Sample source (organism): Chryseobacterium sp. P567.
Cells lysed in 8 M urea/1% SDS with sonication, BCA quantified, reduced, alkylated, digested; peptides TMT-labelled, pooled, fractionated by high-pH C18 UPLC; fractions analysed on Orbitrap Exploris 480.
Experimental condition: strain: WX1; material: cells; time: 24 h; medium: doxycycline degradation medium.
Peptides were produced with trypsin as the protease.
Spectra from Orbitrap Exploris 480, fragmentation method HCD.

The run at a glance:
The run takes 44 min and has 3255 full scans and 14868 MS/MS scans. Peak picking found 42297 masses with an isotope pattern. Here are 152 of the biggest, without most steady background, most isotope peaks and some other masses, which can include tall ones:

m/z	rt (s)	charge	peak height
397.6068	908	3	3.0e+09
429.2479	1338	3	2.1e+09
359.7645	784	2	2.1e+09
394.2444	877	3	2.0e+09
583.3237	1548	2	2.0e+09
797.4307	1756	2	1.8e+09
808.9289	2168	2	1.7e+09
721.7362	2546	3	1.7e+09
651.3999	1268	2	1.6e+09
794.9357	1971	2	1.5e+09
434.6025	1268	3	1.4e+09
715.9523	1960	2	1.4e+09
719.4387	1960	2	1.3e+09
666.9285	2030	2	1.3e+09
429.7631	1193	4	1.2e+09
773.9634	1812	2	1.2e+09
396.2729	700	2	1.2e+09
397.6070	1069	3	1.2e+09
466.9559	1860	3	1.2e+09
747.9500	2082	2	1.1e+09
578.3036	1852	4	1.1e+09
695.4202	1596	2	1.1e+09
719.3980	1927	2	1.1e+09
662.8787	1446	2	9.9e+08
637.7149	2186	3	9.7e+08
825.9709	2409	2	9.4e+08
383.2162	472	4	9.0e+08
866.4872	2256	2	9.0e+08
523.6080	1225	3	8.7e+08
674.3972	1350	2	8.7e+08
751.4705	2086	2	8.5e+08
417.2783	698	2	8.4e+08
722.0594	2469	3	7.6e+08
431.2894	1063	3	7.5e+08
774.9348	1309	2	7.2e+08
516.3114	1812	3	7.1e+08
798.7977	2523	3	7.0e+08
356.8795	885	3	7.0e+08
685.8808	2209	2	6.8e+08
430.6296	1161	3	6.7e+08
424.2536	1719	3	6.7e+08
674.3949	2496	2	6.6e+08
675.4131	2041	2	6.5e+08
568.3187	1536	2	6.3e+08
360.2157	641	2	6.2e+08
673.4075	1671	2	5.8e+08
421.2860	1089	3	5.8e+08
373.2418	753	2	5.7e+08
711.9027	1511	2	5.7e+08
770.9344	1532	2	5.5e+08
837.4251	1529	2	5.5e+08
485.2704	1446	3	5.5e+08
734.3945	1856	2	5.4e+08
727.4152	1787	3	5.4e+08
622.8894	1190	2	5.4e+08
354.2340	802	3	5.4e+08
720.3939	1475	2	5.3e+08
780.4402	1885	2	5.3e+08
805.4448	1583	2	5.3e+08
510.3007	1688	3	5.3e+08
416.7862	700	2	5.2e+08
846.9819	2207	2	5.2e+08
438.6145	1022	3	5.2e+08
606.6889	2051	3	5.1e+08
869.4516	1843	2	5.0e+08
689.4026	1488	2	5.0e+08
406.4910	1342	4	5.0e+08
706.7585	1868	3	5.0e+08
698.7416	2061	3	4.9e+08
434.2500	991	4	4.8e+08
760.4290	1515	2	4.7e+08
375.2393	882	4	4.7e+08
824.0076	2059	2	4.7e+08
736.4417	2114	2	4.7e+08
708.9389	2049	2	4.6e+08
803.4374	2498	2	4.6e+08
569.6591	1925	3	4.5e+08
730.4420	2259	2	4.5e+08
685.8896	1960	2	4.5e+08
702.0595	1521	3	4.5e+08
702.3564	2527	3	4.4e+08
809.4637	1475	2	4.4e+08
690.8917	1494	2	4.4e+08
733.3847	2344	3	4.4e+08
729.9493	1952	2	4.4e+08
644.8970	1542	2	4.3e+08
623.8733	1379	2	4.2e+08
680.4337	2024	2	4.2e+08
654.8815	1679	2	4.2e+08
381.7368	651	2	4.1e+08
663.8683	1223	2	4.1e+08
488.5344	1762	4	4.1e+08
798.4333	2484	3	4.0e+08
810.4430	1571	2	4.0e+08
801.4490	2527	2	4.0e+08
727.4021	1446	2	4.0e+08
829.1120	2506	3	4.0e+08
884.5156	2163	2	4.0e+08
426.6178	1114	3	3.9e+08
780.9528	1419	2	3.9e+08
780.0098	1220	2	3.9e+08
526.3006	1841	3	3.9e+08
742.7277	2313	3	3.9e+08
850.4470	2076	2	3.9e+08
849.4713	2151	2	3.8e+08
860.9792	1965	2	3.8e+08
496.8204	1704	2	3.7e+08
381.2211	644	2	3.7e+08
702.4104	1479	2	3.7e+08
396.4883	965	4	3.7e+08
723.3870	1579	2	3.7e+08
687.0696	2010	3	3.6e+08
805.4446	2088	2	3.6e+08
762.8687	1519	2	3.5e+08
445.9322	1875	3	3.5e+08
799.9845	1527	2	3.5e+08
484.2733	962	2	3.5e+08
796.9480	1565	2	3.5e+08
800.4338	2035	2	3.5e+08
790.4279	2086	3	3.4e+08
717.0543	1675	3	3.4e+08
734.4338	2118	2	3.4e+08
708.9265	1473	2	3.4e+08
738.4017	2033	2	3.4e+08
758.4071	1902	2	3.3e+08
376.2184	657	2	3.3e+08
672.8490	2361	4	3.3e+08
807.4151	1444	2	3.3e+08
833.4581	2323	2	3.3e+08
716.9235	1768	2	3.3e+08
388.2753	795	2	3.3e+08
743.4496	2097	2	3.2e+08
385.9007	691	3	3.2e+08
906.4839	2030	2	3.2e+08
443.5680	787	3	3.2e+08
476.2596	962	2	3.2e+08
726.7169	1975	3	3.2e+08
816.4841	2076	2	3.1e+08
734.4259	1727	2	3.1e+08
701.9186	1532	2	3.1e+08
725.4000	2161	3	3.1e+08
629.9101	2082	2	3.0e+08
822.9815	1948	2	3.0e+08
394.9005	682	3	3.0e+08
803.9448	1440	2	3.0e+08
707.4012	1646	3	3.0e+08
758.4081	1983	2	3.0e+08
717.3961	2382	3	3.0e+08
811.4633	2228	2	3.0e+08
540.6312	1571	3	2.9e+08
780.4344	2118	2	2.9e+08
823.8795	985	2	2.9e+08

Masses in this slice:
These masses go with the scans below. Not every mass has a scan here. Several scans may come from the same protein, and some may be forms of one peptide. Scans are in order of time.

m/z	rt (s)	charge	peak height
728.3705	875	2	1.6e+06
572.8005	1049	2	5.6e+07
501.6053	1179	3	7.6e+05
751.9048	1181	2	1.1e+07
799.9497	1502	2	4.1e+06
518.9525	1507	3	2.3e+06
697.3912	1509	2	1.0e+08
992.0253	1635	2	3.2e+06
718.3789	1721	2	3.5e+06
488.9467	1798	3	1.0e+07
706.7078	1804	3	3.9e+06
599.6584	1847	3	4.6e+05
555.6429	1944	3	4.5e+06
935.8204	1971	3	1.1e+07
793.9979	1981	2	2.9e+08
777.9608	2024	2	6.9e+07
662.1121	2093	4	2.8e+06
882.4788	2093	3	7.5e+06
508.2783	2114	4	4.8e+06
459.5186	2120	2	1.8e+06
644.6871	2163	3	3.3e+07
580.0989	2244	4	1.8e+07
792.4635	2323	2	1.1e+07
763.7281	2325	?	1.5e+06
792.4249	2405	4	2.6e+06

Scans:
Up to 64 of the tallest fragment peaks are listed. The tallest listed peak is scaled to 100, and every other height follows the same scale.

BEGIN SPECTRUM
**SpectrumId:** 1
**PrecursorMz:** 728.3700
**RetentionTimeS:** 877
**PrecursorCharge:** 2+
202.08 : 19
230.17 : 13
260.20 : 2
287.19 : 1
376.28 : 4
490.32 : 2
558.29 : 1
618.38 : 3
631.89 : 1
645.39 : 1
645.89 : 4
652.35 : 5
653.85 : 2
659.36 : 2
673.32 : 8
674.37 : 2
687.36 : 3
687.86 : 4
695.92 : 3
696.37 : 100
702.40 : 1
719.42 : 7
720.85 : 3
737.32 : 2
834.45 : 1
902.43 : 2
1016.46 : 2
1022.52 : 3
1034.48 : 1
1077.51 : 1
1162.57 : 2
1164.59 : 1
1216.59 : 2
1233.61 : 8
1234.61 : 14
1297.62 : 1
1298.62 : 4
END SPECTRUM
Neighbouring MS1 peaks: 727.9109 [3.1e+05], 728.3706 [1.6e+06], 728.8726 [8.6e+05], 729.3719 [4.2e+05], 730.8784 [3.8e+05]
Possible identities:
- [TMT6plex]-GM[Oxidation]GMDTQNK[TMT6plex], probable, 85%
Source protein: histidine kinase (EU348_17770, A0A411DRG4, Chryseobacterium indologenes)
Fragment assignments: 376.28 is y1 | 490.32 is y2 | 618.38 is y3 | 719.42 is y4 | 834.45 is y5 | 1022.52 is y7 | 287.19 is b1 | 737.32 is b5 | 702.40 is y4-NH3 | 558.29 is b4-CH4SO | 673.32 is b5-CH4SO | 902.43 is b7-CH4SO | 1016.46 is b8-CH4SO | 696.37 is p-CH4SO 2+ | 230.17 is cleaved tag

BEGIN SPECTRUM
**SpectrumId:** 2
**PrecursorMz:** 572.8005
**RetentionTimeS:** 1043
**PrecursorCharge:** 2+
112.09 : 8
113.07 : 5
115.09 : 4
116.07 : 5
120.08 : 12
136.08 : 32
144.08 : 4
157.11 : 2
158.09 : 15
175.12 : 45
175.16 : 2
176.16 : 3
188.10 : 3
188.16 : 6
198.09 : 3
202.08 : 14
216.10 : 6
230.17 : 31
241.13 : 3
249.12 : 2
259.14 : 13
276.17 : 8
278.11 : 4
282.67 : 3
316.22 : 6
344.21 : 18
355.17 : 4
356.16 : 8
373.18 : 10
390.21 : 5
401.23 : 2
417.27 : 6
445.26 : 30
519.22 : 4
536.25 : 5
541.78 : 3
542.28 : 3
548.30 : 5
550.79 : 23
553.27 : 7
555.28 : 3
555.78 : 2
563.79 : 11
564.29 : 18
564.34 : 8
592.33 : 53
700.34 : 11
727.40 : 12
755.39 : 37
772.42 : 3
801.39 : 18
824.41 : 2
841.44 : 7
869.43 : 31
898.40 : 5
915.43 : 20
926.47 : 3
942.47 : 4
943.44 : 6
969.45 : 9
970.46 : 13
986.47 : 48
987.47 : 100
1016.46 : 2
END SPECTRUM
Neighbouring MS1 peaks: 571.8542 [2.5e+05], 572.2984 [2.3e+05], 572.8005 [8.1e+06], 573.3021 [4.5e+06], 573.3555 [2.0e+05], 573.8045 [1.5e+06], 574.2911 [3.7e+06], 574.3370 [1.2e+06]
Possible identities:
- [TMT6plex]-NTFYNTR, confident, 99%
Source protein: Fe-S cluster assembly protein SufD (sufD, A0AAD1DYC4, Chryseobacterium indologenes)
Fragment assignments: 175.12 is y1 | 276.17 is y2 | 390.21 is y3 | 553.27 is y4 | 700.34 is y5 | 801.39 is y6 | 344.21 is b1 | 445.26 is b2 | 592.33 is b3 | 755.39 is b4 | 869.43 is b5 | 157.11 is y1-H2O | 158.09 is y1-NH3 | 259.14 is y2-NH3 | 373.18 is y3-NH3 | 536.25 is y4-NH3 | 316.22 is a1 | 417.27 is a2 | 564.34 is a3 | 727.40 is a4 | 841.44 is a5 | 563.79 is p-H2O 2+ | 564.29 is p-NH3 2+ | 188.10 is internal NT-CO | 198.09 is internal NT-H2O | 216.10 is internal NT | 249.12 is internal TF | 278.11 is internal YN | 112.09 is immonium R-NH3 | 120.08 is immonium F | 136.08 is immonium Y | 230.17 is cleaved tag

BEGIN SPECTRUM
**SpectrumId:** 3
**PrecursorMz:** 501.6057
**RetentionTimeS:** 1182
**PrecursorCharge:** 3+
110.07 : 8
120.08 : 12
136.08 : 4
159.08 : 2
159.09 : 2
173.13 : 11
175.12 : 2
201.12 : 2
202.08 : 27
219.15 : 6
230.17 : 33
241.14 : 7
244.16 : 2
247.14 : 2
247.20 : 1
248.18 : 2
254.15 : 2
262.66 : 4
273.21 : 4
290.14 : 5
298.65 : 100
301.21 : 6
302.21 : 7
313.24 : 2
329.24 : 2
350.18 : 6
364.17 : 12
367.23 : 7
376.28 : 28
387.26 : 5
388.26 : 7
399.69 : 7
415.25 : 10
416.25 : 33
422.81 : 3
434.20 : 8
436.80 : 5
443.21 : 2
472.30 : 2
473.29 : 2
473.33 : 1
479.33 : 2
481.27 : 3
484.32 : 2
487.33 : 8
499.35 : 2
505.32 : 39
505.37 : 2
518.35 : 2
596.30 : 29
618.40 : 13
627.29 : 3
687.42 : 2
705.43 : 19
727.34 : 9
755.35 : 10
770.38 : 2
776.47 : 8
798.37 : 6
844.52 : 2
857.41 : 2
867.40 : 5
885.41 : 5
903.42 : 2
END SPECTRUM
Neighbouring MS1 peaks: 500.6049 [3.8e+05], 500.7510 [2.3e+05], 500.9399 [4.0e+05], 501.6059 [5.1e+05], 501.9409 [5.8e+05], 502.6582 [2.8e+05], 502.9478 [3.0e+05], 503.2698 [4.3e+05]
Possible identities:
- [TMT6plex]-HNDMASLEK[TMT6plex], confident, 99%
Source protein: Pyridoxal phosphate-dependent aminotransferase family protein (EU348_11290, A0A411DMY8, Chryseobacterium indologenes)
Fragment assignments: 376.28 is y1 | 505.32 is y2 | 618.40 is y3 | 705.43 is y4 | 776.47 is y5 | 367.23 is b1 | 481.27 is b2 | 241.14 is b2 2+ | 596.30 is b3 | 298.65 is b3 2+ | 727.34 is b4 | 364.17 is b4 2+ | 798.37 is b5 | 399.69 is b5 2+ | 885.41 is b6 | 443.21 is b6 2+ | 244.16 is y2-H2O 2+ | 687.42 is y4-H2O | 290.14 is b3-NH3 2+ | 867.40 is b6-H2O | 434.20 is b6-H2O 2+ | 770.38 is a5 | 857.41 is a6 | 159.08 is internal AS | 173.13 is internal SL-CO | 201.12 is internal SL | 110.07 is immonium H | 230.17 is cleaved tag

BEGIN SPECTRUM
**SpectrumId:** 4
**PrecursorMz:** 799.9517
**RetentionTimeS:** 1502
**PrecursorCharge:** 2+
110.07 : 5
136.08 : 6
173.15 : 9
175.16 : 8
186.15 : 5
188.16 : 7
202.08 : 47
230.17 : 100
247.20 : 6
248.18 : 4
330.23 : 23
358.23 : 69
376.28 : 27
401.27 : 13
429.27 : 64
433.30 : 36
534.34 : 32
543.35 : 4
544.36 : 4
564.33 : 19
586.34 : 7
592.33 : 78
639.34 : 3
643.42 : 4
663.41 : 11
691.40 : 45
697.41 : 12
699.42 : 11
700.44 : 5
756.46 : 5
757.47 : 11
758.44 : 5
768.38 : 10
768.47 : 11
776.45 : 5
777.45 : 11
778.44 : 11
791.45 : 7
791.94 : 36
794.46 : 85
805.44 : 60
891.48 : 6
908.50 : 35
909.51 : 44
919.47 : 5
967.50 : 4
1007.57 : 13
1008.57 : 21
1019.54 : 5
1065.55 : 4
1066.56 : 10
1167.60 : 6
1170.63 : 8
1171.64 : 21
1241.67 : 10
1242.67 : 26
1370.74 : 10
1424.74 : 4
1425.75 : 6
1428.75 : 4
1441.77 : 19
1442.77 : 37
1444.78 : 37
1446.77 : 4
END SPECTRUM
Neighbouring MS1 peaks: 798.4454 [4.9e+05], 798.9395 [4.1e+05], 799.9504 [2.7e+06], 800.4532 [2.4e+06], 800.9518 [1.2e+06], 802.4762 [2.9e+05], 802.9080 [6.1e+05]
Possible identities:
- [TMT6plex]-QAYVNPYTGK[TMT6plex], confident, 99%
Source protein: PepSY domain-containing protein (EG352_14395, A0AAD0YX31, Chryseobacterium indologenes)
Fragment assignments: 376.28 is y1 | 433.30 is y2 | 534.34 is y3 | 697.41 is y4 | 794.46 is y5 | 908.50 is y6 | 1007.57 is y7 | 1170.63 is y8 | 1241.67 is y9 | 358.23 is b1 | 429.27 is b2 | 592.33 is b3 | 691.40 is b4 | 805.44 is b5 | 1065.55 is b7 | 776.45 is y5-H2O | 891.48 is y6-NH3 | 330.23 is a1 | 401.27 is a2 | 564.33 is a3 | 663.41 is a4 | 777.45 is a5 | 136.08 is immonium Y | 230.17 is cleaved tag

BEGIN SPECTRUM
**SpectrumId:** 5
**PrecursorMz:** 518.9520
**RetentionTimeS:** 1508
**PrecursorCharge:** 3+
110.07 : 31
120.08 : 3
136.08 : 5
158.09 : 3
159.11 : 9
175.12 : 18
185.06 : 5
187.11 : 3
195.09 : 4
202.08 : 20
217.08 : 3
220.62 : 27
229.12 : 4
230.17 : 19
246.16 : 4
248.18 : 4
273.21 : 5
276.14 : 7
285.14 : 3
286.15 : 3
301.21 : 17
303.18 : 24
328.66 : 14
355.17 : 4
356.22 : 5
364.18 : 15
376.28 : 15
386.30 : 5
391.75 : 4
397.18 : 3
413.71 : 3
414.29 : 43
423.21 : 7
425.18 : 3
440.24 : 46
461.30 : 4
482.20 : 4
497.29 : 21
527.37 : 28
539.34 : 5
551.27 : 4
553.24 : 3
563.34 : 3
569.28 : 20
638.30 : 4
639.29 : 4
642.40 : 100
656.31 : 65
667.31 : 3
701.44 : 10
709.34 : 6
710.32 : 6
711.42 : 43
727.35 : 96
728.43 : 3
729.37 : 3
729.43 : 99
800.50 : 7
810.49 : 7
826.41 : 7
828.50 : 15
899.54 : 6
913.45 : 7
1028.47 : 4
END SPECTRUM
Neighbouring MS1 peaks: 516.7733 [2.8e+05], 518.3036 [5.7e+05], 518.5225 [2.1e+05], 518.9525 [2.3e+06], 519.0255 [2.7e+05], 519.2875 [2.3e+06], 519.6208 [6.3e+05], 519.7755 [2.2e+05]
Possible identities:
- [TMT6plex]-AILDSVASEHGAR, confident, 99%
Source protein: ATP synthase gamma chain (atpG, A0A411DIA2, Chryseobacterium indologenes)
Fragment assignments: 175.12 is y1 | 246.16 is y2 | 303.18 is y3 | 440.24 is y4 | 220.62 is y4 2+ | 569.28 is y5 | 285.14 is y5 2+ | 656.31 is y6 | 328.66 is y6 2+ | 727.35 is y7 | 364.18 is y7 2+ | 826.41 is y8 | 413.71 is y8 2+ | 913.45 is y9 | 1028.47 is y10 | 301.21 is b1 | 414.29 is b2 | 527.37 is b3 | 642.40 is b4 | 729.43 is b5 | 828.50 is b6 | 899.54 is b7 | 158.09 is y1-NH3 | 286.15 is y3-NH3 | 423.21 is y4-NH3 | 551.27 is y5-H2O | 276.14 is y5-H2O 2+ | 638.30 is y6-H2O | 639.29 is y6-NH3 | 709.34 is y7-H2O | 710.32 is y7-NH3 | 355.17 is y7-H2O 2+ | 711.42 is b5-H2O | 810.49 is b6-H2O | 273.21 is a1 | 386.30 is a2 | 701.44 is a5 | 800.50 is a6 | 159.11 is internal SV-CO | 187.11 is internal SV | 195.09 is internal HG | 217.08 is internal SE | 229.12 is internal LD | 425.18 is internal ASEH | 110.07 is immonium H | 230.17 is cleaved tag

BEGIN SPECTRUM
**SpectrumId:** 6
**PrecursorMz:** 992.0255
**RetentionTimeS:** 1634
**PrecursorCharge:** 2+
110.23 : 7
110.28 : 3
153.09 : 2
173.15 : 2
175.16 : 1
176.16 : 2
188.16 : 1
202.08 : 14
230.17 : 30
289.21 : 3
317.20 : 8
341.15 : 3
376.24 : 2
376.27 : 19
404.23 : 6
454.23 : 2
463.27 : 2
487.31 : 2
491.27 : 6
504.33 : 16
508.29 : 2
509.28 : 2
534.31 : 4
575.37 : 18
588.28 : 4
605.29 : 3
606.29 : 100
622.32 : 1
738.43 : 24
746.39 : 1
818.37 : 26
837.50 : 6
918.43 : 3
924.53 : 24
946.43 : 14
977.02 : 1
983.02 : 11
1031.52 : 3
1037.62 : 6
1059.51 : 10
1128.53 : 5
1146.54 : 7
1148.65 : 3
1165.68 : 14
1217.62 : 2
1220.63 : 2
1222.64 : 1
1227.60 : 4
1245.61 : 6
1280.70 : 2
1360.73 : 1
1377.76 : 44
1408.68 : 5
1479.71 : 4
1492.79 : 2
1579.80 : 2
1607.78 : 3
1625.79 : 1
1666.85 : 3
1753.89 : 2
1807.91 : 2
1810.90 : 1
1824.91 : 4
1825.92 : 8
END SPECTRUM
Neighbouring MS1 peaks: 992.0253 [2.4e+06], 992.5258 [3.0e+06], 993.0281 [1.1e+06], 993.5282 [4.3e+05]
Possible identities:
- [TMT6plex]-SSSDPDQISVYAQK[TMT6plex], confident, 99%
Source protein: ATP synthase gamma chain (atpG, A0A411DIA2, Chryseobacterium indologenes)
Fragment assignments: 376.27 is y1 | 504.33 is y2 | 575.37 is y3 | 738.43 is y4 | 837.50 is y5 | 924.53 is y6 | 1037.62 is y7 | 1165.68 is y8 | 1280.70 is y9 | 1377.76 is y10 | 1492.79 is y11 | 1579.80 is y12 | 1666.85 is y13 | 317.20 is b1 | 404.23 is b2 | 491.27 is b3 | 606.29 is b4 | 818.37 is b6 | 946.43 is b7 | 1059.51 is b8 | 1146.54 is b9 | 1245.61 is b10 | 1408.68 is b11 | 1479.71 is b12 | 1607.78 is b13 | 487.31 is y2-NH3 | 1148.65 is y8-NH3 | 1360.73 is y10-NH3 | 588.28 is b4-H2O | 1128.53 is b9-H2O | 1227.60 is b10-H2O | 289.21 is a1 | 376.24 is a2 | 463.27 is a3 | 918.43 is a7 | 1031.52 is a8 | 1217.62 is a10 | 983.02 is p-H2O 2+ | 341.15 is internal PDQ | 454.23 is internal PDQI | 230.17 is cleaved tag

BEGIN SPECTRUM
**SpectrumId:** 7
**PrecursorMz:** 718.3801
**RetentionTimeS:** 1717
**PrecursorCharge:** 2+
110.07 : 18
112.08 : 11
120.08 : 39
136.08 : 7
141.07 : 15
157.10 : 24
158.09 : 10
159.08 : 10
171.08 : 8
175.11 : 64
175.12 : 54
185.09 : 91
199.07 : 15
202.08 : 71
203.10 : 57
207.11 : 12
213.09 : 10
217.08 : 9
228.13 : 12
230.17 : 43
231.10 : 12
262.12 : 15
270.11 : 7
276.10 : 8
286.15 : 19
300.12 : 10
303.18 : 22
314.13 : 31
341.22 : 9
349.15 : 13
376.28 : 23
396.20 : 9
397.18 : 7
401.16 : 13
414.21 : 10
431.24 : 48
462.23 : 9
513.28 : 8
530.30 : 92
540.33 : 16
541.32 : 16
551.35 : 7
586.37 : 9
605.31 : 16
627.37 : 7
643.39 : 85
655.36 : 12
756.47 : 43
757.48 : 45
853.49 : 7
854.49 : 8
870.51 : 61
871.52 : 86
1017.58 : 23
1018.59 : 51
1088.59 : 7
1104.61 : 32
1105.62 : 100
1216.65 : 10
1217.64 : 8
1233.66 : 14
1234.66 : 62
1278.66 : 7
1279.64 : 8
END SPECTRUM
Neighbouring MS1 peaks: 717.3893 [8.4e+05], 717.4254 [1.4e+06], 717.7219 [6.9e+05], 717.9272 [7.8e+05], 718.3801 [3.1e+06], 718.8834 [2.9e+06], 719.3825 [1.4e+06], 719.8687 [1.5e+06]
Possible identities:
- TTESFNLIVQQR, confident, 99%
Source protein: histidine kinase (EU348_17770, A0A411DRG4, Chryseobacterium indologenes)
Fragment assignments: 175.12 is y1 | 303.18 is y2 | 431.24 is y3 | 530.30 is y4 | 643.39 is y5 | 756.47 is y6 | 870.51 is y7 | 1017.58 is y8 | 1104.61 is y9 | 1233.66 is y10 | 203.10 is b2 | 158.09 is y1-NH3 | 286.15 is y2-NH3 | 414.21 is y3-NH3 | 513.28 is y4-NH3 | 853.49 is y7-NH3 | 185.09 is b2-H2O | 314.13 is b3-H2O | 401.16 is b4-H2O | 175.11 is a2 | 199.07 is internal ES-H2O | 213.09 is internal TE-H2O | 217.08 is internal ES | 228.13 is internal NL | 231.10 is internal TE | 262.12 is internal FN | 341.22 is internal NLI | 349.15 is internal SFN | 462.23 is internal SFNL | 120.08 is immonium F | 854.49 is y7-NH3 iso1

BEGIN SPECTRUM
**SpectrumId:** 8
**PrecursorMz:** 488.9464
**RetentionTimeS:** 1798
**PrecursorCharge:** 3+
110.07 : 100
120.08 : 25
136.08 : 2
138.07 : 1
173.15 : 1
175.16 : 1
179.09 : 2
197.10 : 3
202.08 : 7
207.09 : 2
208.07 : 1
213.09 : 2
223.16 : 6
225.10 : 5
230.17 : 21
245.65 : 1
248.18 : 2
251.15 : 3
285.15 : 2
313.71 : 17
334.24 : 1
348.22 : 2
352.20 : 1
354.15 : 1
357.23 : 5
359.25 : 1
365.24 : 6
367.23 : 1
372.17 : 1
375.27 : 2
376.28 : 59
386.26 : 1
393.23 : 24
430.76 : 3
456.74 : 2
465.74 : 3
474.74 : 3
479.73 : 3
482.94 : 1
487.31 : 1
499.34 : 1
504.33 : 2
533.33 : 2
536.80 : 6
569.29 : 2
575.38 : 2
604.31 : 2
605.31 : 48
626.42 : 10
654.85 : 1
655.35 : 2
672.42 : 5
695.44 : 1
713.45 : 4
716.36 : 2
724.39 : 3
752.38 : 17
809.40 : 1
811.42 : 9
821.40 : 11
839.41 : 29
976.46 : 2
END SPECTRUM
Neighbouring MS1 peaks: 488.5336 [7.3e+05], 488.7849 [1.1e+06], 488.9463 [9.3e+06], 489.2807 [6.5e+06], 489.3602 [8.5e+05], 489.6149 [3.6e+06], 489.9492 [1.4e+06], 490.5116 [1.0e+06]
Possible identities:
- [TMT6plex]-YPDFSHIK[TMT6plex], confident, 99%
Source protein: PepSY domain-containing protein (EG352_14395, A0AAD0YX31, Chryseobacterium indologenes)
Fragment assignments: 376.28 is y1 | 626.42 is y3 | 313.71 is y3 2+ | 713.45 is y4 | 357.23 is y4 2+ | 430.76 is y5 2+ | 536.80 is y7 2+ | 393.23 is b1 | 605.31 is b3 | 752.38 is b4 | 839.41 is b5 | 976.46 is b6 | 359.25 is y1-NH3 | 695.44 is y4-H2O | 348.22 is y4-H2O 2+ | 821.40 is b5-H2O | 479.73 is b6-H2O 2+ | 365.24 is a1 | 724.39 is a4 | 811.42 is a5 | 482.94 is p-H2O 3+ | 197.10 is internal SH-CO | 207.09 is internal SH-H2O | 213.09 is internal PD | 223.16 is internal HI-CO | 225.10 is internal SH | 251.15 is internal HI | 354.15 is internal FSH-H2O | 372.17 is internal FSH | 110.07 is immonium H | 120.08 is immonium F | 136.08 is immonium Y | 230.17 is cleaved tag

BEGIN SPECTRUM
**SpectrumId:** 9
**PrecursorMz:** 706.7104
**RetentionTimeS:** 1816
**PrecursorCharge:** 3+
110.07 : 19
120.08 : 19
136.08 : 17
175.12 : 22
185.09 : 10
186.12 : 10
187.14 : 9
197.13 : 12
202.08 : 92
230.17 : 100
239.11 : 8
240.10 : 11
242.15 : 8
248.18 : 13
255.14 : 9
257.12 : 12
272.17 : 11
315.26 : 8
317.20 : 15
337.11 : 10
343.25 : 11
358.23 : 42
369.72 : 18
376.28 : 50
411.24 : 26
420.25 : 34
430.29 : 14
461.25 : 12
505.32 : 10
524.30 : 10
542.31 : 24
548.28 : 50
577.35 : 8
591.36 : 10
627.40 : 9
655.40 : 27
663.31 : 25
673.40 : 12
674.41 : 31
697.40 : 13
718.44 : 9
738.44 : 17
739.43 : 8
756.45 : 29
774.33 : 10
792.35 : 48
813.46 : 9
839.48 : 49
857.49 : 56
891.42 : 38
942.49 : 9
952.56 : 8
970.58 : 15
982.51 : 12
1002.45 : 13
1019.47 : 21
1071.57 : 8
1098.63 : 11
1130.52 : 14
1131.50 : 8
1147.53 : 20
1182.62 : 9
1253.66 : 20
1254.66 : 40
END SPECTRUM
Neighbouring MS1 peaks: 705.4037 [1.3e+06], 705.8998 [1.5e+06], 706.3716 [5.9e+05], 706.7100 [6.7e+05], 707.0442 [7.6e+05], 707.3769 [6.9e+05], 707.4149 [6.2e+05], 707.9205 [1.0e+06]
Possible identities:
- [TMT6plex]-QPSLTTIQQVEDSGTQR picked at isotope +1, confident, 99%
Source protein: histidine kinase (EU348_17770, A0A411DRG4, Chryseobacterium indologenes)
Fragment assignments: 175.12 is y1 | 461.25 is y4 | 548.28 is y5 | 663.31 is y6 | 792.35 is y7 | 891.42 is y8 | 1019.47 is y9 | 1147.53 is y10 | 358.23 is b1 | 542.31 is b3 | 655.40 is b4 | 756.45 is b5 | 857.49 is b6 | 970.58 is b7 | 1098.63 is b8 | 774.33 is y7-H2O | 1002.45 is y9-NH3 | 1130.52 is y10-NH3 | 524.30 is b3-H2O | 738.44 is b5-H2O | 839.48 is b6-H2O | 952.56 is b7-H2O | 627.40 is a4 | 185.09 is internal PS | 242.15 is internal IQ | 257.12 is internal QQ | 230.17 is cleaved tag

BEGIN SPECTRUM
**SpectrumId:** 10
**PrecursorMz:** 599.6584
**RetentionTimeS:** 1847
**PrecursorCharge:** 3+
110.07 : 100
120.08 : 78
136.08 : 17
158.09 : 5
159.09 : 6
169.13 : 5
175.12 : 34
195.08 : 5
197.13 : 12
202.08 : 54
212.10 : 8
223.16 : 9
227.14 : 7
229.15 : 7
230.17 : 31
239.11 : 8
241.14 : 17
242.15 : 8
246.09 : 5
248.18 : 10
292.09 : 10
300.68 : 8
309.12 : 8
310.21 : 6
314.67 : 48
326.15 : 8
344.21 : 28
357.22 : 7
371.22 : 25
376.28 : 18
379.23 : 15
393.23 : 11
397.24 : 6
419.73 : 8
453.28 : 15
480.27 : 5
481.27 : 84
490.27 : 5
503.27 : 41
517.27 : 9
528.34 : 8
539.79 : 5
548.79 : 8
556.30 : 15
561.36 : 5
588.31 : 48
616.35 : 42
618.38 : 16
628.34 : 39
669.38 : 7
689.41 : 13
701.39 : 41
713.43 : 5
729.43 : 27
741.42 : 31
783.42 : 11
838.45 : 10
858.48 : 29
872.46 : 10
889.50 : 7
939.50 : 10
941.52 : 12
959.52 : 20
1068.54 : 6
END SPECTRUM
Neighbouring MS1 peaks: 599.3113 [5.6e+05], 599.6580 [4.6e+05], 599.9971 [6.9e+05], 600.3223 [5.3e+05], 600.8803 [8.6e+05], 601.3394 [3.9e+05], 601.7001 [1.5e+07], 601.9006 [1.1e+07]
Possible identities:
- [TMT6plex]-GTDLIETHIALNDR, probable, 90%
Source protein: Carbamoyl phosphate synthase small chain (carA, A0A411DL19, Chryseobacterium indologenes)
Fragment assignments: 175.12 is y1 | 517.27 is y4 | 588.31 is y5 | 701.39 is y6 | 838.45 is y7 | 419.73 is y7 2+ | 939.50 is y8 | 1068.54 is y9 | 503.27 is b3 | 616.35 is b4 | 729.43 is b5 | 858.48 is b6 | 959.52 is b7 | 548.79 is b8 2+ | 158.09 is y1-NH3 | 941.52 is b7-H2O | 539.79 is b8-H2O 2+ | 110.07 is immonium H | 230.17 is cleaved tag

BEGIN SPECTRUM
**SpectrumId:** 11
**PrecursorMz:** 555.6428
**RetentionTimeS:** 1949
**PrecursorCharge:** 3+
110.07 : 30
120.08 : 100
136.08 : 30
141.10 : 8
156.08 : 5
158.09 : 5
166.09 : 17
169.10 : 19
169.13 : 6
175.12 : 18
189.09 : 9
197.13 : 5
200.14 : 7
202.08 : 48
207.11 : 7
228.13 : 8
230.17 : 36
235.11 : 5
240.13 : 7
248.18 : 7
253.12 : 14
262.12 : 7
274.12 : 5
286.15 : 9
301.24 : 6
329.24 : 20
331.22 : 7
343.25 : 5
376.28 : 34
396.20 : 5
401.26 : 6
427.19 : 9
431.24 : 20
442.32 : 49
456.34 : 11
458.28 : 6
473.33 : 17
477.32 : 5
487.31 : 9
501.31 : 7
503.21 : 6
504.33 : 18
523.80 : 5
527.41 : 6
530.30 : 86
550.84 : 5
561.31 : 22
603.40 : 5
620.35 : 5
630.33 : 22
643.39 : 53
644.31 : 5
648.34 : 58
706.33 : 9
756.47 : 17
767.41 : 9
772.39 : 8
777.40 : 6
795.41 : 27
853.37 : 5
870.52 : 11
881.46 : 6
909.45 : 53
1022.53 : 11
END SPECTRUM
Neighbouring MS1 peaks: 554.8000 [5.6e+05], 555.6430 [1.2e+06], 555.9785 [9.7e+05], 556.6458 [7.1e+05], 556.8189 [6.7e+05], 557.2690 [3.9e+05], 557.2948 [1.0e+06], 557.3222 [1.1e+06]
Against scan 7, this peptide measures about 229.16 Da heavier. Shared peaks include scan 7's y1, y3, y4, y5, y6 and y7.
Possible identities:
- [TMT6plex]-TTESFNLIVQQR, confident, 99%
Source protein: histidine kinase (EU348_17770, A0A411DRG4, Chryseobacterium indologenes)
Fragment assignments: 175.12 is y1 | 431.24 is y3 | 530.30 is y4 | 643.39 is y5 | 756.47 is y6 | 870.52 is y7 | 331.22 is b1 | 561.31 is b3 | 648.34 is b4 | 795.41 is b5 | 909.45 is b6 | 1022.53 is b7 | 158.09 is y1-NH3 | 286.15 is y2-NH3 | 630.33 is b4-H2O | 777.40 is b5-H2O | 620.35 is a4 | 767.41 is a5 | 881.46 is a6 | 200.14 is internal NL-CO | 207.11 is internal SF-CO | 228.13 is internal NL | 235.11 is internal SF | 262.12 is internal FN | 120.08 is immonium F | 230.17 is cleaved tag

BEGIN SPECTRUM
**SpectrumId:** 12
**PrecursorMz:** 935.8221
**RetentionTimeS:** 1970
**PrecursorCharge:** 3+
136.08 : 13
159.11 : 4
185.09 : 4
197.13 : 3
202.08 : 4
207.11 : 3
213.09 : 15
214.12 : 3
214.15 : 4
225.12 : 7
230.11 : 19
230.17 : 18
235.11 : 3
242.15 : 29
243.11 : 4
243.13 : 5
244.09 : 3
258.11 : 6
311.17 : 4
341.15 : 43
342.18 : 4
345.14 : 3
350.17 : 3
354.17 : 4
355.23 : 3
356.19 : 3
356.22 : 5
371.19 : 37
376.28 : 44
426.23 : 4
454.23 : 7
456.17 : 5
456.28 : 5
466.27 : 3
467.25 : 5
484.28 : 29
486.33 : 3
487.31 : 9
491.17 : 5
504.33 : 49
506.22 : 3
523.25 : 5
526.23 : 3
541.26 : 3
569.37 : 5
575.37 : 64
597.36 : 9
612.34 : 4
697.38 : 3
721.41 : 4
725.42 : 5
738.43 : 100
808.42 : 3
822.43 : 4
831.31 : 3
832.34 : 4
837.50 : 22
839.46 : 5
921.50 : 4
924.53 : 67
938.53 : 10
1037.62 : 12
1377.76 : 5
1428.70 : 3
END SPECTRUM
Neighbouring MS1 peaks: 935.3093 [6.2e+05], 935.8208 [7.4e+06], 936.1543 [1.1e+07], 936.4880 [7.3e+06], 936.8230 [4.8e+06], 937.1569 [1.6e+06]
Compared with scan 6, this peptide measures about 822.41 Da heavier. The peaks in common include scan 6's y1, y2, y3, y4, y5, y6, y7 and y10. Shifted by that mass: scan 6's b4 to 1428.70 (b13 here).
Possible identities:
- LQELIQNVNSSSDPDQISVYAQK[TMT6plex], confident, 99%
Source protein: ATP synthase gamma chain (atpG, A0A411DIA2, Chryseobacterium indologenes)
Fragment assignments: 376.28 is y1 | 504.33 is y2 | 575.37 is y3 | 738.43 is y4 | 837.50 is y5 | 924.53 is y6 | 1037.62 is y7 | 1377.76 is y10 | 242.15 is b2 | 371.19 is b3 | 484.28 is b4 | 597.36 is b5 | 725.42 is b6 | 839.46 is b7 | 938.53 is b8 | 1428.70 is b13 | 486.33 is y2-H2O | 487.31 is y2-NH3 | 721.41 is y4-NH3 | 225.12 is b2-NH3 | 354.17 is b3-NH3 | 466.27 is b4-H2O | 467.25 is b4-NH3 | 822.43 is b7-NH3 | 921.50 is b8-NH3 | 214.15 is a2 | 456.28 is a4 | 569.37 is a5 | 185.09 is internal DP-CO | 207.11 is internal YA-CO | 213.09 is internal DP | 214.12 is internal NV | 230.11 is internal QE-CO | 235.11 is internal YA | 243.11 is internal QN | 243.13 is internal EL | 244.09 is internal DQ | 258.11 is internal QE | 341.15 is internal PDQ | 342.18 is internal QNV | 350.17 is internal SVY | 355.23 is internal LIQ | 356.19 is internal IQN | 356.22 is internal ELI | 454.23 is internal PDQI | 456.17 is internal DPDQ | 541.26 is internal PDQIS | 136.08 is immonium Y | 230.17 is cleaved tag

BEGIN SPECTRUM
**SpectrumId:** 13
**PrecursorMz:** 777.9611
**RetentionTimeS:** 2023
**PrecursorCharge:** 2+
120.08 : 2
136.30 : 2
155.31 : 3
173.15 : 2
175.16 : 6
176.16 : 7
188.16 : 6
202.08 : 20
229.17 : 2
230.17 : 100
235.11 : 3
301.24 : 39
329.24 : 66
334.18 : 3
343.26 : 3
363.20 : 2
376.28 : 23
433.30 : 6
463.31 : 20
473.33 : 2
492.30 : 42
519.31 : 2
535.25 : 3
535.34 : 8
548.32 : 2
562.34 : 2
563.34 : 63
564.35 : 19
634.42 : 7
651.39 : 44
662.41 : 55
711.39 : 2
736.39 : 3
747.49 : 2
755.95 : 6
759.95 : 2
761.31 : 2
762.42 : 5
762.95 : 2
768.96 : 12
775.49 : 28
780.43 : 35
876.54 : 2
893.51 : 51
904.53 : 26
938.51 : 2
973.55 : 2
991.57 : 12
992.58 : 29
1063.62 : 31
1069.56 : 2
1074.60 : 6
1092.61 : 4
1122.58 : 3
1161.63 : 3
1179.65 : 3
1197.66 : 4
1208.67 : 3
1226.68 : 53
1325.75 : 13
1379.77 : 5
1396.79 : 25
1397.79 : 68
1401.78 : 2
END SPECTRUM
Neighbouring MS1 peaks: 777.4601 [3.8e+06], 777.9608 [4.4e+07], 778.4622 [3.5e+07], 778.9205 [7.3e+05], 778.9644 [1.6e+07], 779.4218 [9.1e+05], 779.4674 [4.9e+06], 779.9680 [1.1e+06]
Possible identities:
- [TMT6plex]-VYAVLESTSK[TMT6plex], confident, 99%
Source protein: histidine kinase (EU348_17770, A0A411DRG4, Chryseobacterium indologenes)
Fragment assignments: 376.28 is y1 | 463.31 is y2 | 564.35 is y3 | 651.39 is y4 | 780.43 is y5 | 893.51 is y6 | 992.58 is y7 | 1063.62 is y8 | 1226.68 is y9 | 329.24 is b1 | 492.30 is b2 | 563.34 is b3 | 662.41 is b4 | 775.49 is b5 | 904.53 is b6 | 991.57 is b7 | 1092.61 is b8 | 1179.65 is b9 | 762.42 is y5-H2O | 1208.67 is y9-H2O | 973.55 is b7-H2O | 1074.60 is b8-H2O | 1161.63 is b9-H2O | 301.24 is a1 | 535.34 is a3 | 634.42 is a4 | 747.49 is a5 | 876.54 is a6 | 768.96 is p-H2O 2+ | 235.11 is internal YA | 334.18 is internal YAV | 230.17 is cleaved tag

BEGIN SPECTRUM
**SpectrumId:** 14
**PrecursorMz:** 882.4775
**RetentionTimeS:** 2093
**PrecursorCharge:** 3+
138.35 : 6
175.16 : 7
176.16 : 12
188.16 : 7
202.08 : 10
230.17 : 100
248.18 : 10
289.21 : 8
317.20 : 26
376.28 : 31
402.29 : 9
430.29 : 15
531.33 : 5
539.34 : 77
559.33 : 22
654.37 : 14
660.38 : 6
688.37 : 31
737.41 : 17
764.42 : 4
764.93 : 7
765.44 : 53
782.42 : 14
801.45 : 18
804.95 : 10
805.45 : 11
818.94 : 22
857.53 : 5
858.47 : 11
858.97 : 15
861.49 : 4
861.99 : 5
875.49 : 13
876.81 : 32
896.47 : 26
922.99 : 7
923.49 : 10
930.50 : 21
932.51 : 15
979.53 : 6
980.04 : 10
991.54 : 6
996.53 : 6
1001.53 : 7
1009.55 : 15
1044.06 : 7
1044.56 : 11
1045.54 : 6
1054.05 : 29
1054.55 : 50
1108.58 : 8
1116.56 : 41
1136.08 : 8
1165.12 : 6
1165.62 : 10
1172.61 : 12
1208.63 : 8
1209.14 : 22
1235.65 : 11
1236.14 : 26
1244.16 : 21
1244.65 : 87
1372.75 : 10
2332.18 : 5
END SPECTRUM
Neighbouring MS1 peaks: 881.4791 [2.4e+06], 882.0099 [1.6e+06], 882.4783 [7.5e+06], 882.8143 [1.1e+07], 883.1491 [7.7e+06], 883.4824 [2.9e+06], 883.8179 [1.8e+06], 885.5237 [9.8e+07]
Possible identities:
- [TMT6plex]-SIEEIEADK[TMT6plex]YLNQDYK[TMT6plex], confident, 99%
Source protein: histidine kinase (EU348_17770, A0A411DRG4, Chryseobacterium indologenes)
Fragment assignments: 376.28 is y1 | 539.34 is y2 | 654.37 is y3 | 782.42 is y4 | 896.47 is y5 | 1009.55 is y6 | 1172.61 is y7 | 765.44 is y8 2+ | 858.47 is y10 2+ | 922.99 is y11 2+ | 979.53 is y12 2+ | 1044.06 is y13 2+ | 1108.58 is y14 2+ | 1165.12 is y15 2+ | 317.20 is b1 | 430.29 is b2 | 559.33 is b3 | 688.37 is b4 | 801.45 is b5 | 930.50 is b6 | 1001.53 is b7 | 1116.56 is b8 | 737.41 is b9 2+ | 818.94 is b10 2+ | 875.49 is b11 2+ | 932.51 is b12 2+ | 996.53 is b13 2+ | 1054.05 is b14 2+ | 991.54 is y6-H2O | 923.49 is b12-H2O 2+ | 1045.54 is b14-NH3 2+ | 289.21 is a1 | 402.29 is a2 | 531.33 is a3 | 660.38 is a4 | 876.81 is p-NH3 3+ | 230.17 is cleaved tag | 858.97 is y10 2+ iso1 | 980.04 is y12 2+ iso1 | 1044.56 is y13 2+ iso1 | 1054.55 is b14 2+ iso1 | 1165.62 is y15 2+ iso1

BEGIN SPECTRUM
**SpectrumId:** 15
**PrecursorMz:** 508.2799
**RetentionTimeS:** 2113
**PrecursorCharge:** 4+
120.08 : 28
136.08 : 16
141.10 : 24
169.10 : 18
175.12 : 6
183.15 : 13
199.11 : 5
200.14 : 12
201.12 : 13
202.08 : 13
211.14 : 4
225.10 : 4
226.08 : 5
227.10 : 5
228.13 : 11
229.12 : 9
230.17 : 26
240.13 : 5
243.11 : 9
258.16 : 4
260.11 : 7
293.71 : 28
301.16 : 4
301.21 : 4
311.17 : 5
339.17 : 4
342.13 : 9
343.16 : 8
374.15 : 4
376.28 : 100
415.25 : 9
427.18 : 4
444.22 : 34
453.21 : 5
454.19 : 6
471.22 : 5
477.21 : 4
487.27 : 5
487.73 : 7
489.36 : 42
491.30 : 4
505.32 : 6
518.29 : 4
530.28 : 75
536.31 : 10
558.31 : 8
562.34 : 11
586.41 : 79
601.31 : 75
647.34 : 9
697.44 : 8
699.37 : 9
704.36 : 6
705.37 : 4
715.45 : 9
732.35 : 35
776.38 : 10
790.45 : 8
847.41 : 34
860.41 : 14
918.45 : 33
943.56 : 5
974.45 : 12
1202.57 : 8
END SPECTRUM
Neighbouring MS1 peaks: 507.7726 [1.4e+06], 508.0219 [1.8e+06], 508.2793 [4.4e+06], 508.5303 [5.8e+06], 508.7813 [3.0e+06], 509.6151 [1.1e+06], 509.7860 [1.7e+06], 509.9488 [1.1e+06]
Possible identities:
- [TMT6plex]-ANDAMQNIDIEPLK[TMT6plex], confident, 99%
Source protein: Fe-S cluster assembly protein SufD (sufD, A0AAD1DYC4, Chryseobacterium indologenes)
Fragment assignments: 376.28 is y1 | 489.36 is y2 | 586.41 is y3 | 293.71 is y3 2+ | 715.45 is y4 | 943.56 is y6 | 301.21 is b1 | 415.25 is b2 | 530.28 is b3 | 601.31 is b4 | 732.35 is b5 | 860.41 is b6 | 974.45 is b7 | 1202.57 is b9 | 697.44 is y4-H2O | 704.36 is a5 | 183.15 is internal PL-CO | 199.11 is internal EP-CO | 200.14 is internal NI-CO | 201.12 is internal ID-CO | 211.14 is internal PL | 227.10 is internal EP | 228.13 is internal NI | 229.12 is internal ID | 243.11 is internal QN | 260.11 is internal MQ | 343.16 is internal NID | 374.15 is internal MQN | 471.22 is internal QNID | 230.17 is cleaved tag

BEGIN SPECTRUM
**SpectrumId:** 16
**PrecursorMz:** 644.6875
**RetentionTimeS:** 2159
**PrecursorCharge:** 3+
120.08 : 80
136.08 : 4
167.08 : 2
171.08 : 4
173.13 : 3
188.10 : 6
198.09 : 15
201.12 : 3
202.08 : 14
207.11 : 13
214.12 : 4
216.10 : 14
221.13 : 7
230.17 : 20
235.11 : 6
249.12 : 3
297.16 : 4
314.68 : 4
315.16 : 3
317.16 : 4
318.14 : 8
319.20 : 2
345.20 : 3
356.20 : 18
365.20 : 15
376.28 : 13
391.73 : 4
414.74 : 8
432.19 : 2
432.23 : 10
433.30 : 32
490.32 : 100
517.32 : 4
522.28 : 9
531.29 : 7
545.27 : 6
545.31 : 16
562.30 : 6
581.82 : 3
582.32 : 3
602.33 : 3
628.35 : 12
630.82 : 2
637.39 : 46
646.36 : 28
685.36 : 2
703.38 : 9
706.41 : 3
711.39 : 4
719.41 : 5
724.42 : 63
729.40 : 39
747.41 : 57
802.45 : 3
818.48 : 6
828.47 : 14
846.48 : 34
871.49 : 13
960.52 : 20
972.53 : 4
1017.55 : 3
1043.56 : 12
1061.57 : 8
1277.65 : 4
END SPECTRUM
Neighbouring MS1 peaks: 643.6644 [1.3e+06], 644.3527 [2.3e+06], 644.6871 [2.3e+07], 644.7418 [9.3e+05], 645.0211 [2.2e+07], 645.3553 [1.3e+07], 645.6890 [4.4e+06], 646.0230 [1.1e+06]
Possible identities:
- [TMT6plex]-DSLTTVNTFSFGGK[TMT6plex], confident, 99%
Source protein: Fe-S cluster assembly protein SufD (sufD, A0AAD1DYC4, Chryseobacterium indologenes)
Fragment assignments: 376.28 is y1 | 433.30 is y2 | 490.32 is y3 | 637.39 is y4 | 319.20 is y4 2+ | 724.42 is y5 | 871.49 is y6 | 972.53 is y7 | 345.20 is b1 | 432.23 is b2 | 545.31 is b3 | 646.36 is b4 | 747.41 is b5 | 846.48 is b6 | 960.52 is b7 | 1061.57 is b8 | 706.41 is y5-H2O | 685.36 is y11-H2O 2+ | 628.35 is b4-H2O | 729.40 is b5-H2O | 828.47 is b6-H2O | 1043.56 is b8-H2O | 1277.65 is b10-H2O | 517.32 is a3 | 719.41 is a5 | 818.48 is a6 | 173.13 is internal SL-CO | 188.10 is internal NT-CO | 198.09 is internal NT-H2O | 201.12 is internal SL | 207.11 is internal FS-CO | 214.12 is internal VN | 216.10 is internal NT | 221.13 is internal TF-CO | 235.11 is internal FS | 249.12 is internal TF | 297.16 is internal TVN-H2O | 315.16 is internal TVN | 120.08 is immonium F | 230.17 is cleaved tag

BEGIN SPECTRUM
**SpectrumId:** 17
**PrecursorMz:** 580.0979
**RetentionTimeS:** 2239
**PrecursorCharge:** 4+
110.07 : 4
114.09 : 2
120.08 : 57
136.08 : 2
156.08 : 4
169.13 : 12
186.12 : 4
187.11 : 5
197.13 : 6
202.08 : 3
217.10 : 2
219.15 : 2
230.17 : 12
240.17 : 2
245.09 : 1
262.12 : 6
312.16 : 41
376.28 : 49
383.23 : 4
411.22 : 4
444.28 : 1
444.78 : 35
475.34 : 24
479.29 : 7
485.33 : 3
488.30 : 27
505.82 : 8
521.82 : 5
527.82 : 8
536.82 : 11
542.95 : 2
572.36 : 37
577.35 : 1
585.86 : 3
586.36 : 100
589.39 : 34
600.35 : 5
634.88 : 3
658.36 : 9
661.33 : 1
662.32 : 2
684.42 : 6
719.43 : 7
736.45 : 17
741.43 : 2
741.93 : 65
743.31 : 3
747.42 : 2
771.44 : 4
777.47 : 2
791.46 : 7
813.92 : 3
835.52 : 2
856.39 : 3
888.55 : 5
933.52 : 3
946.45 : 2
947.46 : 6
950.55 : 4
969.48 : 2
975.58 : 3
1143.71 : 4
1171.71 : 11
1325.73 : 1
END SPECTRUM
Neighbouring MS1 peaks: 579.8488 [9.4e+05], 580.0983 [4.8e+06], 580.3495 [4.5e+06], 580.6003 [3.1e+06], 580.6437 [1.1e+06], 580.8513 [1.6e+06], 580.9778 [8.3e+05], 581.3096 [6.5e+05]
Possible identities:
- [TMT6plex]-SK[TMT6plex]VDSPVPVDVFNVK[TMT6plex], confident, 99%
Source protein: TonB-dependent receptor (EU348_15455, A0A411DQA8, Chryseobacterium indologenes)
Fragment assignments: 376.28 is y1 | 475.34 is y2 | 589.39 is y3 | 736.45 is y4 | 835.52 is y5 | 950.55 is y6 | 888.55 is b4 | 444.78 is b4 2+ | 975.58 is b5 | 488.30 is b5 2+ | 536.82 is b6 2+ | 1171.71 is b7 | 586.36 is b7 2+ | 634.88 is b8 2+ | 684.42 is b9 2+ | 741.93 is b10 2+ | 791.46 is b11 2+ | 572.36 is y3-NH3 | 719.43 is y4-NH3 | 933.52 is y6-NH3 | 479.29 is b5-H2O 2+ | 527.82 is b6-H2O 2+ | 577.35 is b7-H2O 2+ | 1143.71 is a7 | 169.13 is internal PV-CO | 197.13 is internal PV | 262.12 is internal FN | 312.16 is internal PVD | 411.22 is internal VPVD | 120.08 is immonium F | 230.17 is cleaved tag

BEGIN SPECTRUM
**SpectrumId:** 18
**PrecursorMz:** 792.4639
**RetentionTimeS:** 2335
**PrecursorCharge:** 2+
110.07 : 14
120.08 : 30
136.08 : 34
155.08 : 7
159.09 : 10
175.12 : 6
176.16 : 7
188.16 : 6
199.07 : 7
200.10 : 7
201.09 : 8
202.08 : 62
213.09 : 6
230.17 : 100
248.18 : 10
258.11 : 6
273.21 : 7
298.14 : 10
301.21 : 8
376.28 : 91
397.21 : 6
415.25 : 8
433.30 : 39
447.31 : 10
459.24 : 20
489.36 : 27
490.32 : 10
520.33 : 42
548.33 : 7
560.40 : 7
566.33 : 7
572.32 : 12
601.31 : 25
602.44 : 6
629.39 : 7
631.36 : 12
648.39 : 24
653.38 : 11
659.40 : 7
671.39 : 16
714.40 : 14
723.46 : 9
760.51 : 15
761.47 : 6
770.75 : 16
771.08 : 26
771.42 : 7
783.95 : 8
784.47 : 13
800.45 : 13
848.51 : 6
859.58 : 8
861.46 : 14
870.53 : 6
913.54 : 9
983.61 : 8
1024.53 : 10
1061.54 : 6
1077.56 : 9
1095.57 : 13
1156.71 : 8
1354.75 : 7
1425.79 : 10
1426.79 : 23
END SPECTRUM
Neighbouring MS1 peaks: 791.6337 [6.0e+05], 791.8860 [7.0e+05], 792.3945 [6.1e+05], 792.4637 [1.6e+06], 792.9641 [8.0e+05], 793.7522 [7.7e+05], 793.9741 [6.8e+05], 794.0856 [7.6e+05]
Possible identities:
- [TMT6plex]-NDLVIFYNK[TMT6plex], probable, 95%
Source protein: ATP synthase gamma chain (atpG, A0A411DIA2, Chryseobacterium indologenes)
Fragment assignments: 376.28 is y1 | 490.32 is y2 | 653.38 is y3 | 800.45 is y4 | 913.54 is y5 | 459.24 is b2 | 572.32 is b3 | 671.39 is b4 | 784.47 is b5 | 783.95 is p-NH3 2+ | 120.08 is immonium F | 136.08 is immonium Y | 230.17 is cleaved tag

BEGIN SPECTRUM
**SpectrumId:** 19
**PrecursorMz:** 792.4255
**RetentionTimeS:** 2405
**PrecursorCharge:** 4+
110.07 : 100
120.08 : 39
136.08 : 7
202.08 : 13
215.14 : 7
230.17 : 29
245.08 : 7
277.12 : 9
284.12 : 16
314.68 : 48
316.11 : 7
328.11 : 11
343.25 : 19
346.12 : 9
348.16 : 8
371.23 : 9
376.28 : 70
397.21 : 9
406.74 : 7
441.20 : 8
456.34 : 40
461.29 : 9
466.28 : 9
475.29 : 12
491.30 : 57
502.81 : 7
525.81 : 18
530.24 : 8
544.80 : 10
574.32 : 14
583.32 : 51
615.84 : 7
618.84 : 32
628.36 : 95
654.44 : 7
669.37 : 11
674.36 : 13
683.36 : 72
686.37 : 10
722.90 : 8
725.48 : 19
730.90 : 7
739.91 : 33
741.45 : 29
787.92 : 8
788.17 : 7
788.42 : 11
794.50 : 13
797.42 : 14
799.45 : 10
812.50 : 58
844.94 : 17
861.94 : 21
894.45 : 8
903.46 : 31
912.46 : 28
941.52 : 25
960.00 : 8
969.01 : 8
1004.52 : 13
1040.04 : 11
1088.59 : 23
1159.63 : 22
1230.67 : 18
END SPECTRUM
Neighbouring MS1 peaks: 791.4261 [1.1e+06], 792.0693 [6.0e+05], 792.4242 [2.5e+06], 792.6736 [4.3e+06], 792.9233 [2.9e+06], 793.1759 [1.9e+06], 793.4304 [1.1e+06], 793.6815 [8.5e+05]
Possible identities:
- [TMT6plex]-LIPTASHTDAEIN[Deamidated]ETLAAFEAIHDK[TMT6plex], confident, 98%
Source protein: Pyridoxal phosphate-dependent aminotransferase family protein (EU348_11290, A0A411DMY8, Chryseobacterium indologenes)
Fragment assignments: 376.28 is y1 | 491.30 is y2 | 628.36 is y3 | 314.68 is y3 2+ | 741.45 is y4 | 371.23 is y4 2+ | 406.74 is y5 2+ | 941.52 is y6 | 1088.59 is y7 | 544.80 is y7 2+ | 1159.63 is y8 | 1230.67 is y9 | 615.84 is y9 2+ | 722.90 is y11 2+ | 844.94 is y13 2+ | 343.25 is b1 | 456.34 is b2 | 654.44 is b4 | 725.48 is b5 | 475.29 is b7 2+ | 525.81 is b8 2+ | 583.32 is b9 2+ | 618.84 is b10 2+ | 683.36 is b11 2+ | 739.91 is b12 2+ | 797.42 is b13 2+ | 861.94 is b14 2+ | 912.46 is b15 2+ | 969.01 is b16 2+ | 1004.52 is b17 2+ | 1040.04 is b18 2+ | 794.50 is b6-H2O | 466.28 is b7-H2O 2+ | 574.32 is b9-H2O 2+ | 674.36 is b11-H2O 2+ | 730.90 is b12-H2O 2+ | 788.42 is b13-H2O 2+ | 903.46 is b15-H2O 2+ | 960.00 is b16-H2O 2+ | 787.92 is p-H2O 4+ | 788.17 is p-NH3 4+ | 215.14 is internal TL | 245.08 is internal N[Deamidated]E | 277.12 is internal FE | 316.11 is internal DAE | 328.11 is internal N[Deamidated]ET-H2O | 346.12 is internal N[Deamidated]ET | 348.16 is internal AFE | 110.07 is immonium H | 120.08 is immonium F | 230.17 is cleaved tag

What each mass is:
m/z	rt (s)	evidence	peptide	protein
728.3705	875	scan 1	[TMT6plex]-GM[Oxidation]GMDTQNK[TMT6plex]	histidine kinase (A0A411DRG4)
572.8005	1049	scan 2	[TMT6plex]-NTFYNTR	sufD
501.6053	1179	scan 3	[TMT6plex]-HNDMASLEK[TMT6plex]	Pyridoxal phosphate-dependent aminotransferase family protein (A0A411DMY8)
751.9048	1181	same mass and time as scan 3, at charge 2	[TMT6plex]-HNDMASLEK[TMT6plex]	Pyridoxal phosphate-dependent aminotransferase family protein (A0A411DMY8)
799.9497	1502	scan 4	[TMT6plex]-QAYVNPYTGK[TMT6plex]	PepSY domain-containing protein (A0AAD0YX31)
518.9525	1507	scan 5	[TMT6plex]-AILDSVASEHGAR	atpG
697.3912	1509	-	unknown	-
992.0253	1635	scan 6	[TMT6plex]-SSSDPDQISVYAQK[TMT6plex]	atpG
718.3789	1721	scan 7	TTESFNLIVQQR	histidine kinase (A0A411DRG4)
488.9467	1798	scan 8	[TMT6plex]-YPDFSHIK[TMT6plex]	PepSY domain-containing protein (A0AAD0YX31)
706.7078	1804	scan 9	[TMT6plex]-QPSLTTIQQVEDSGTQR picked at isotope +1	histidine kinase (A0A411DRG4)
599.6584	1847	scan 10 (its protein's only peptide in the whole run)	[TMT6plex]-GTDLIETHIALNDR	carA (rests on one peptide)
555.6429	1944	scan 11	[TMT6plex]-TTESFNLIVQQR	histidine kinase (A0A411DRG4)
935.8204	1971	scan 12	LQELIQNVNSSSDPDQISVYAQK[TMT6plex]	atpG
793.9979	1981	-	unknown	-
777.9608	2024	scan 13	[TMT6plex]-VYAVLESTSK[TMT6plex]	histidine kinase (A0A411DRG4)
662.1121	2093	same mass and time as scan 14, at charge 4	[TMT6plex]-SIEEIEADK[TMT6plex]YLNQDYK[TMT6plex]	histidine kinase (A0A411DRG4)
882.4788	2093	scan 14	[TMT6plex]-SIEEIEADK[TMT6plex]YLNQDYK[TMT6plex]	histidine kinase (A0A411DRG4)
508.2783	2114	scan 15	[TMT6plex]-ANDAMQNIDIEPLK[TMT6plex]	sufD
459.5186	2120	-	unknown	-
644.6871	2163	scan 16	[TMT6plex]-DSLTTVNTFSFGGK[TMT6plex]	sufD
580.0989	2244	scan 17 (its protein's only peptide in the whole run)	[TMT6plex]-SK[TMT6plex]VDSPVPVDVFNVK[TMT6plex]	TonB-dependent receptor (A0A411DQA8) (rests on one peptide)
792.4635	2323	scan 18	[TMT6plex]-NDLVIFYNK[TMT6plex]	atpG
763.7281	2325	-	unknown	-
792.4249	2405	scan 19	[TMT6plex]-LIPTASHTDAEIN[Deamidated]ETLAAFEAIHDK[TMT6plex]	Pyridoxal phosphate-dependent aminotransferase family protein (A0A411DMY8)

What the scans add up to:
- Scans 1, 7, 9, 11, 13 and 14: 5 peptides of histidine kinase (EU348_17770, A0A411DRG4, Chryseobacterium indologenes). These scans cover residues 43-68, 80-96, 375-386 and 448-456 of its 514 residues.
- Scans 2, 15 and 16: 3 peptides of Fe-S cluster assembly protein SufD (sufD, A0AAD1DYC4, Chryseobacterium indologenes). These scans cover residues 177-183, 249-262 and 405-418 of its 435 residues.
- Scans 3 and 19: 2 peptides of Pyridoxal phosphate-dependent aminotransferase family protein (EU348_11290, A0A411DMY8, Chryseobacterium indologenes). These scans cover residues 158-166 and 376-400 of its 424 residues.
- Scans 4 and 8: 2 peptides of PepSY domain-containing protein (EG352_14395, A0AAD0YX31, Chryseobacterium indologenes). These scans cover residues 126-135 and 257-264 of its 403 residues.
- Scans 5, 6, 12 and 18: 4 peptides of ATP synthase gamma chain (atpG, A0A411DIA2, Chryseobacterium indologenes). These scans cover residues 49-71, 228-240 and 256-264 of its 287 residues.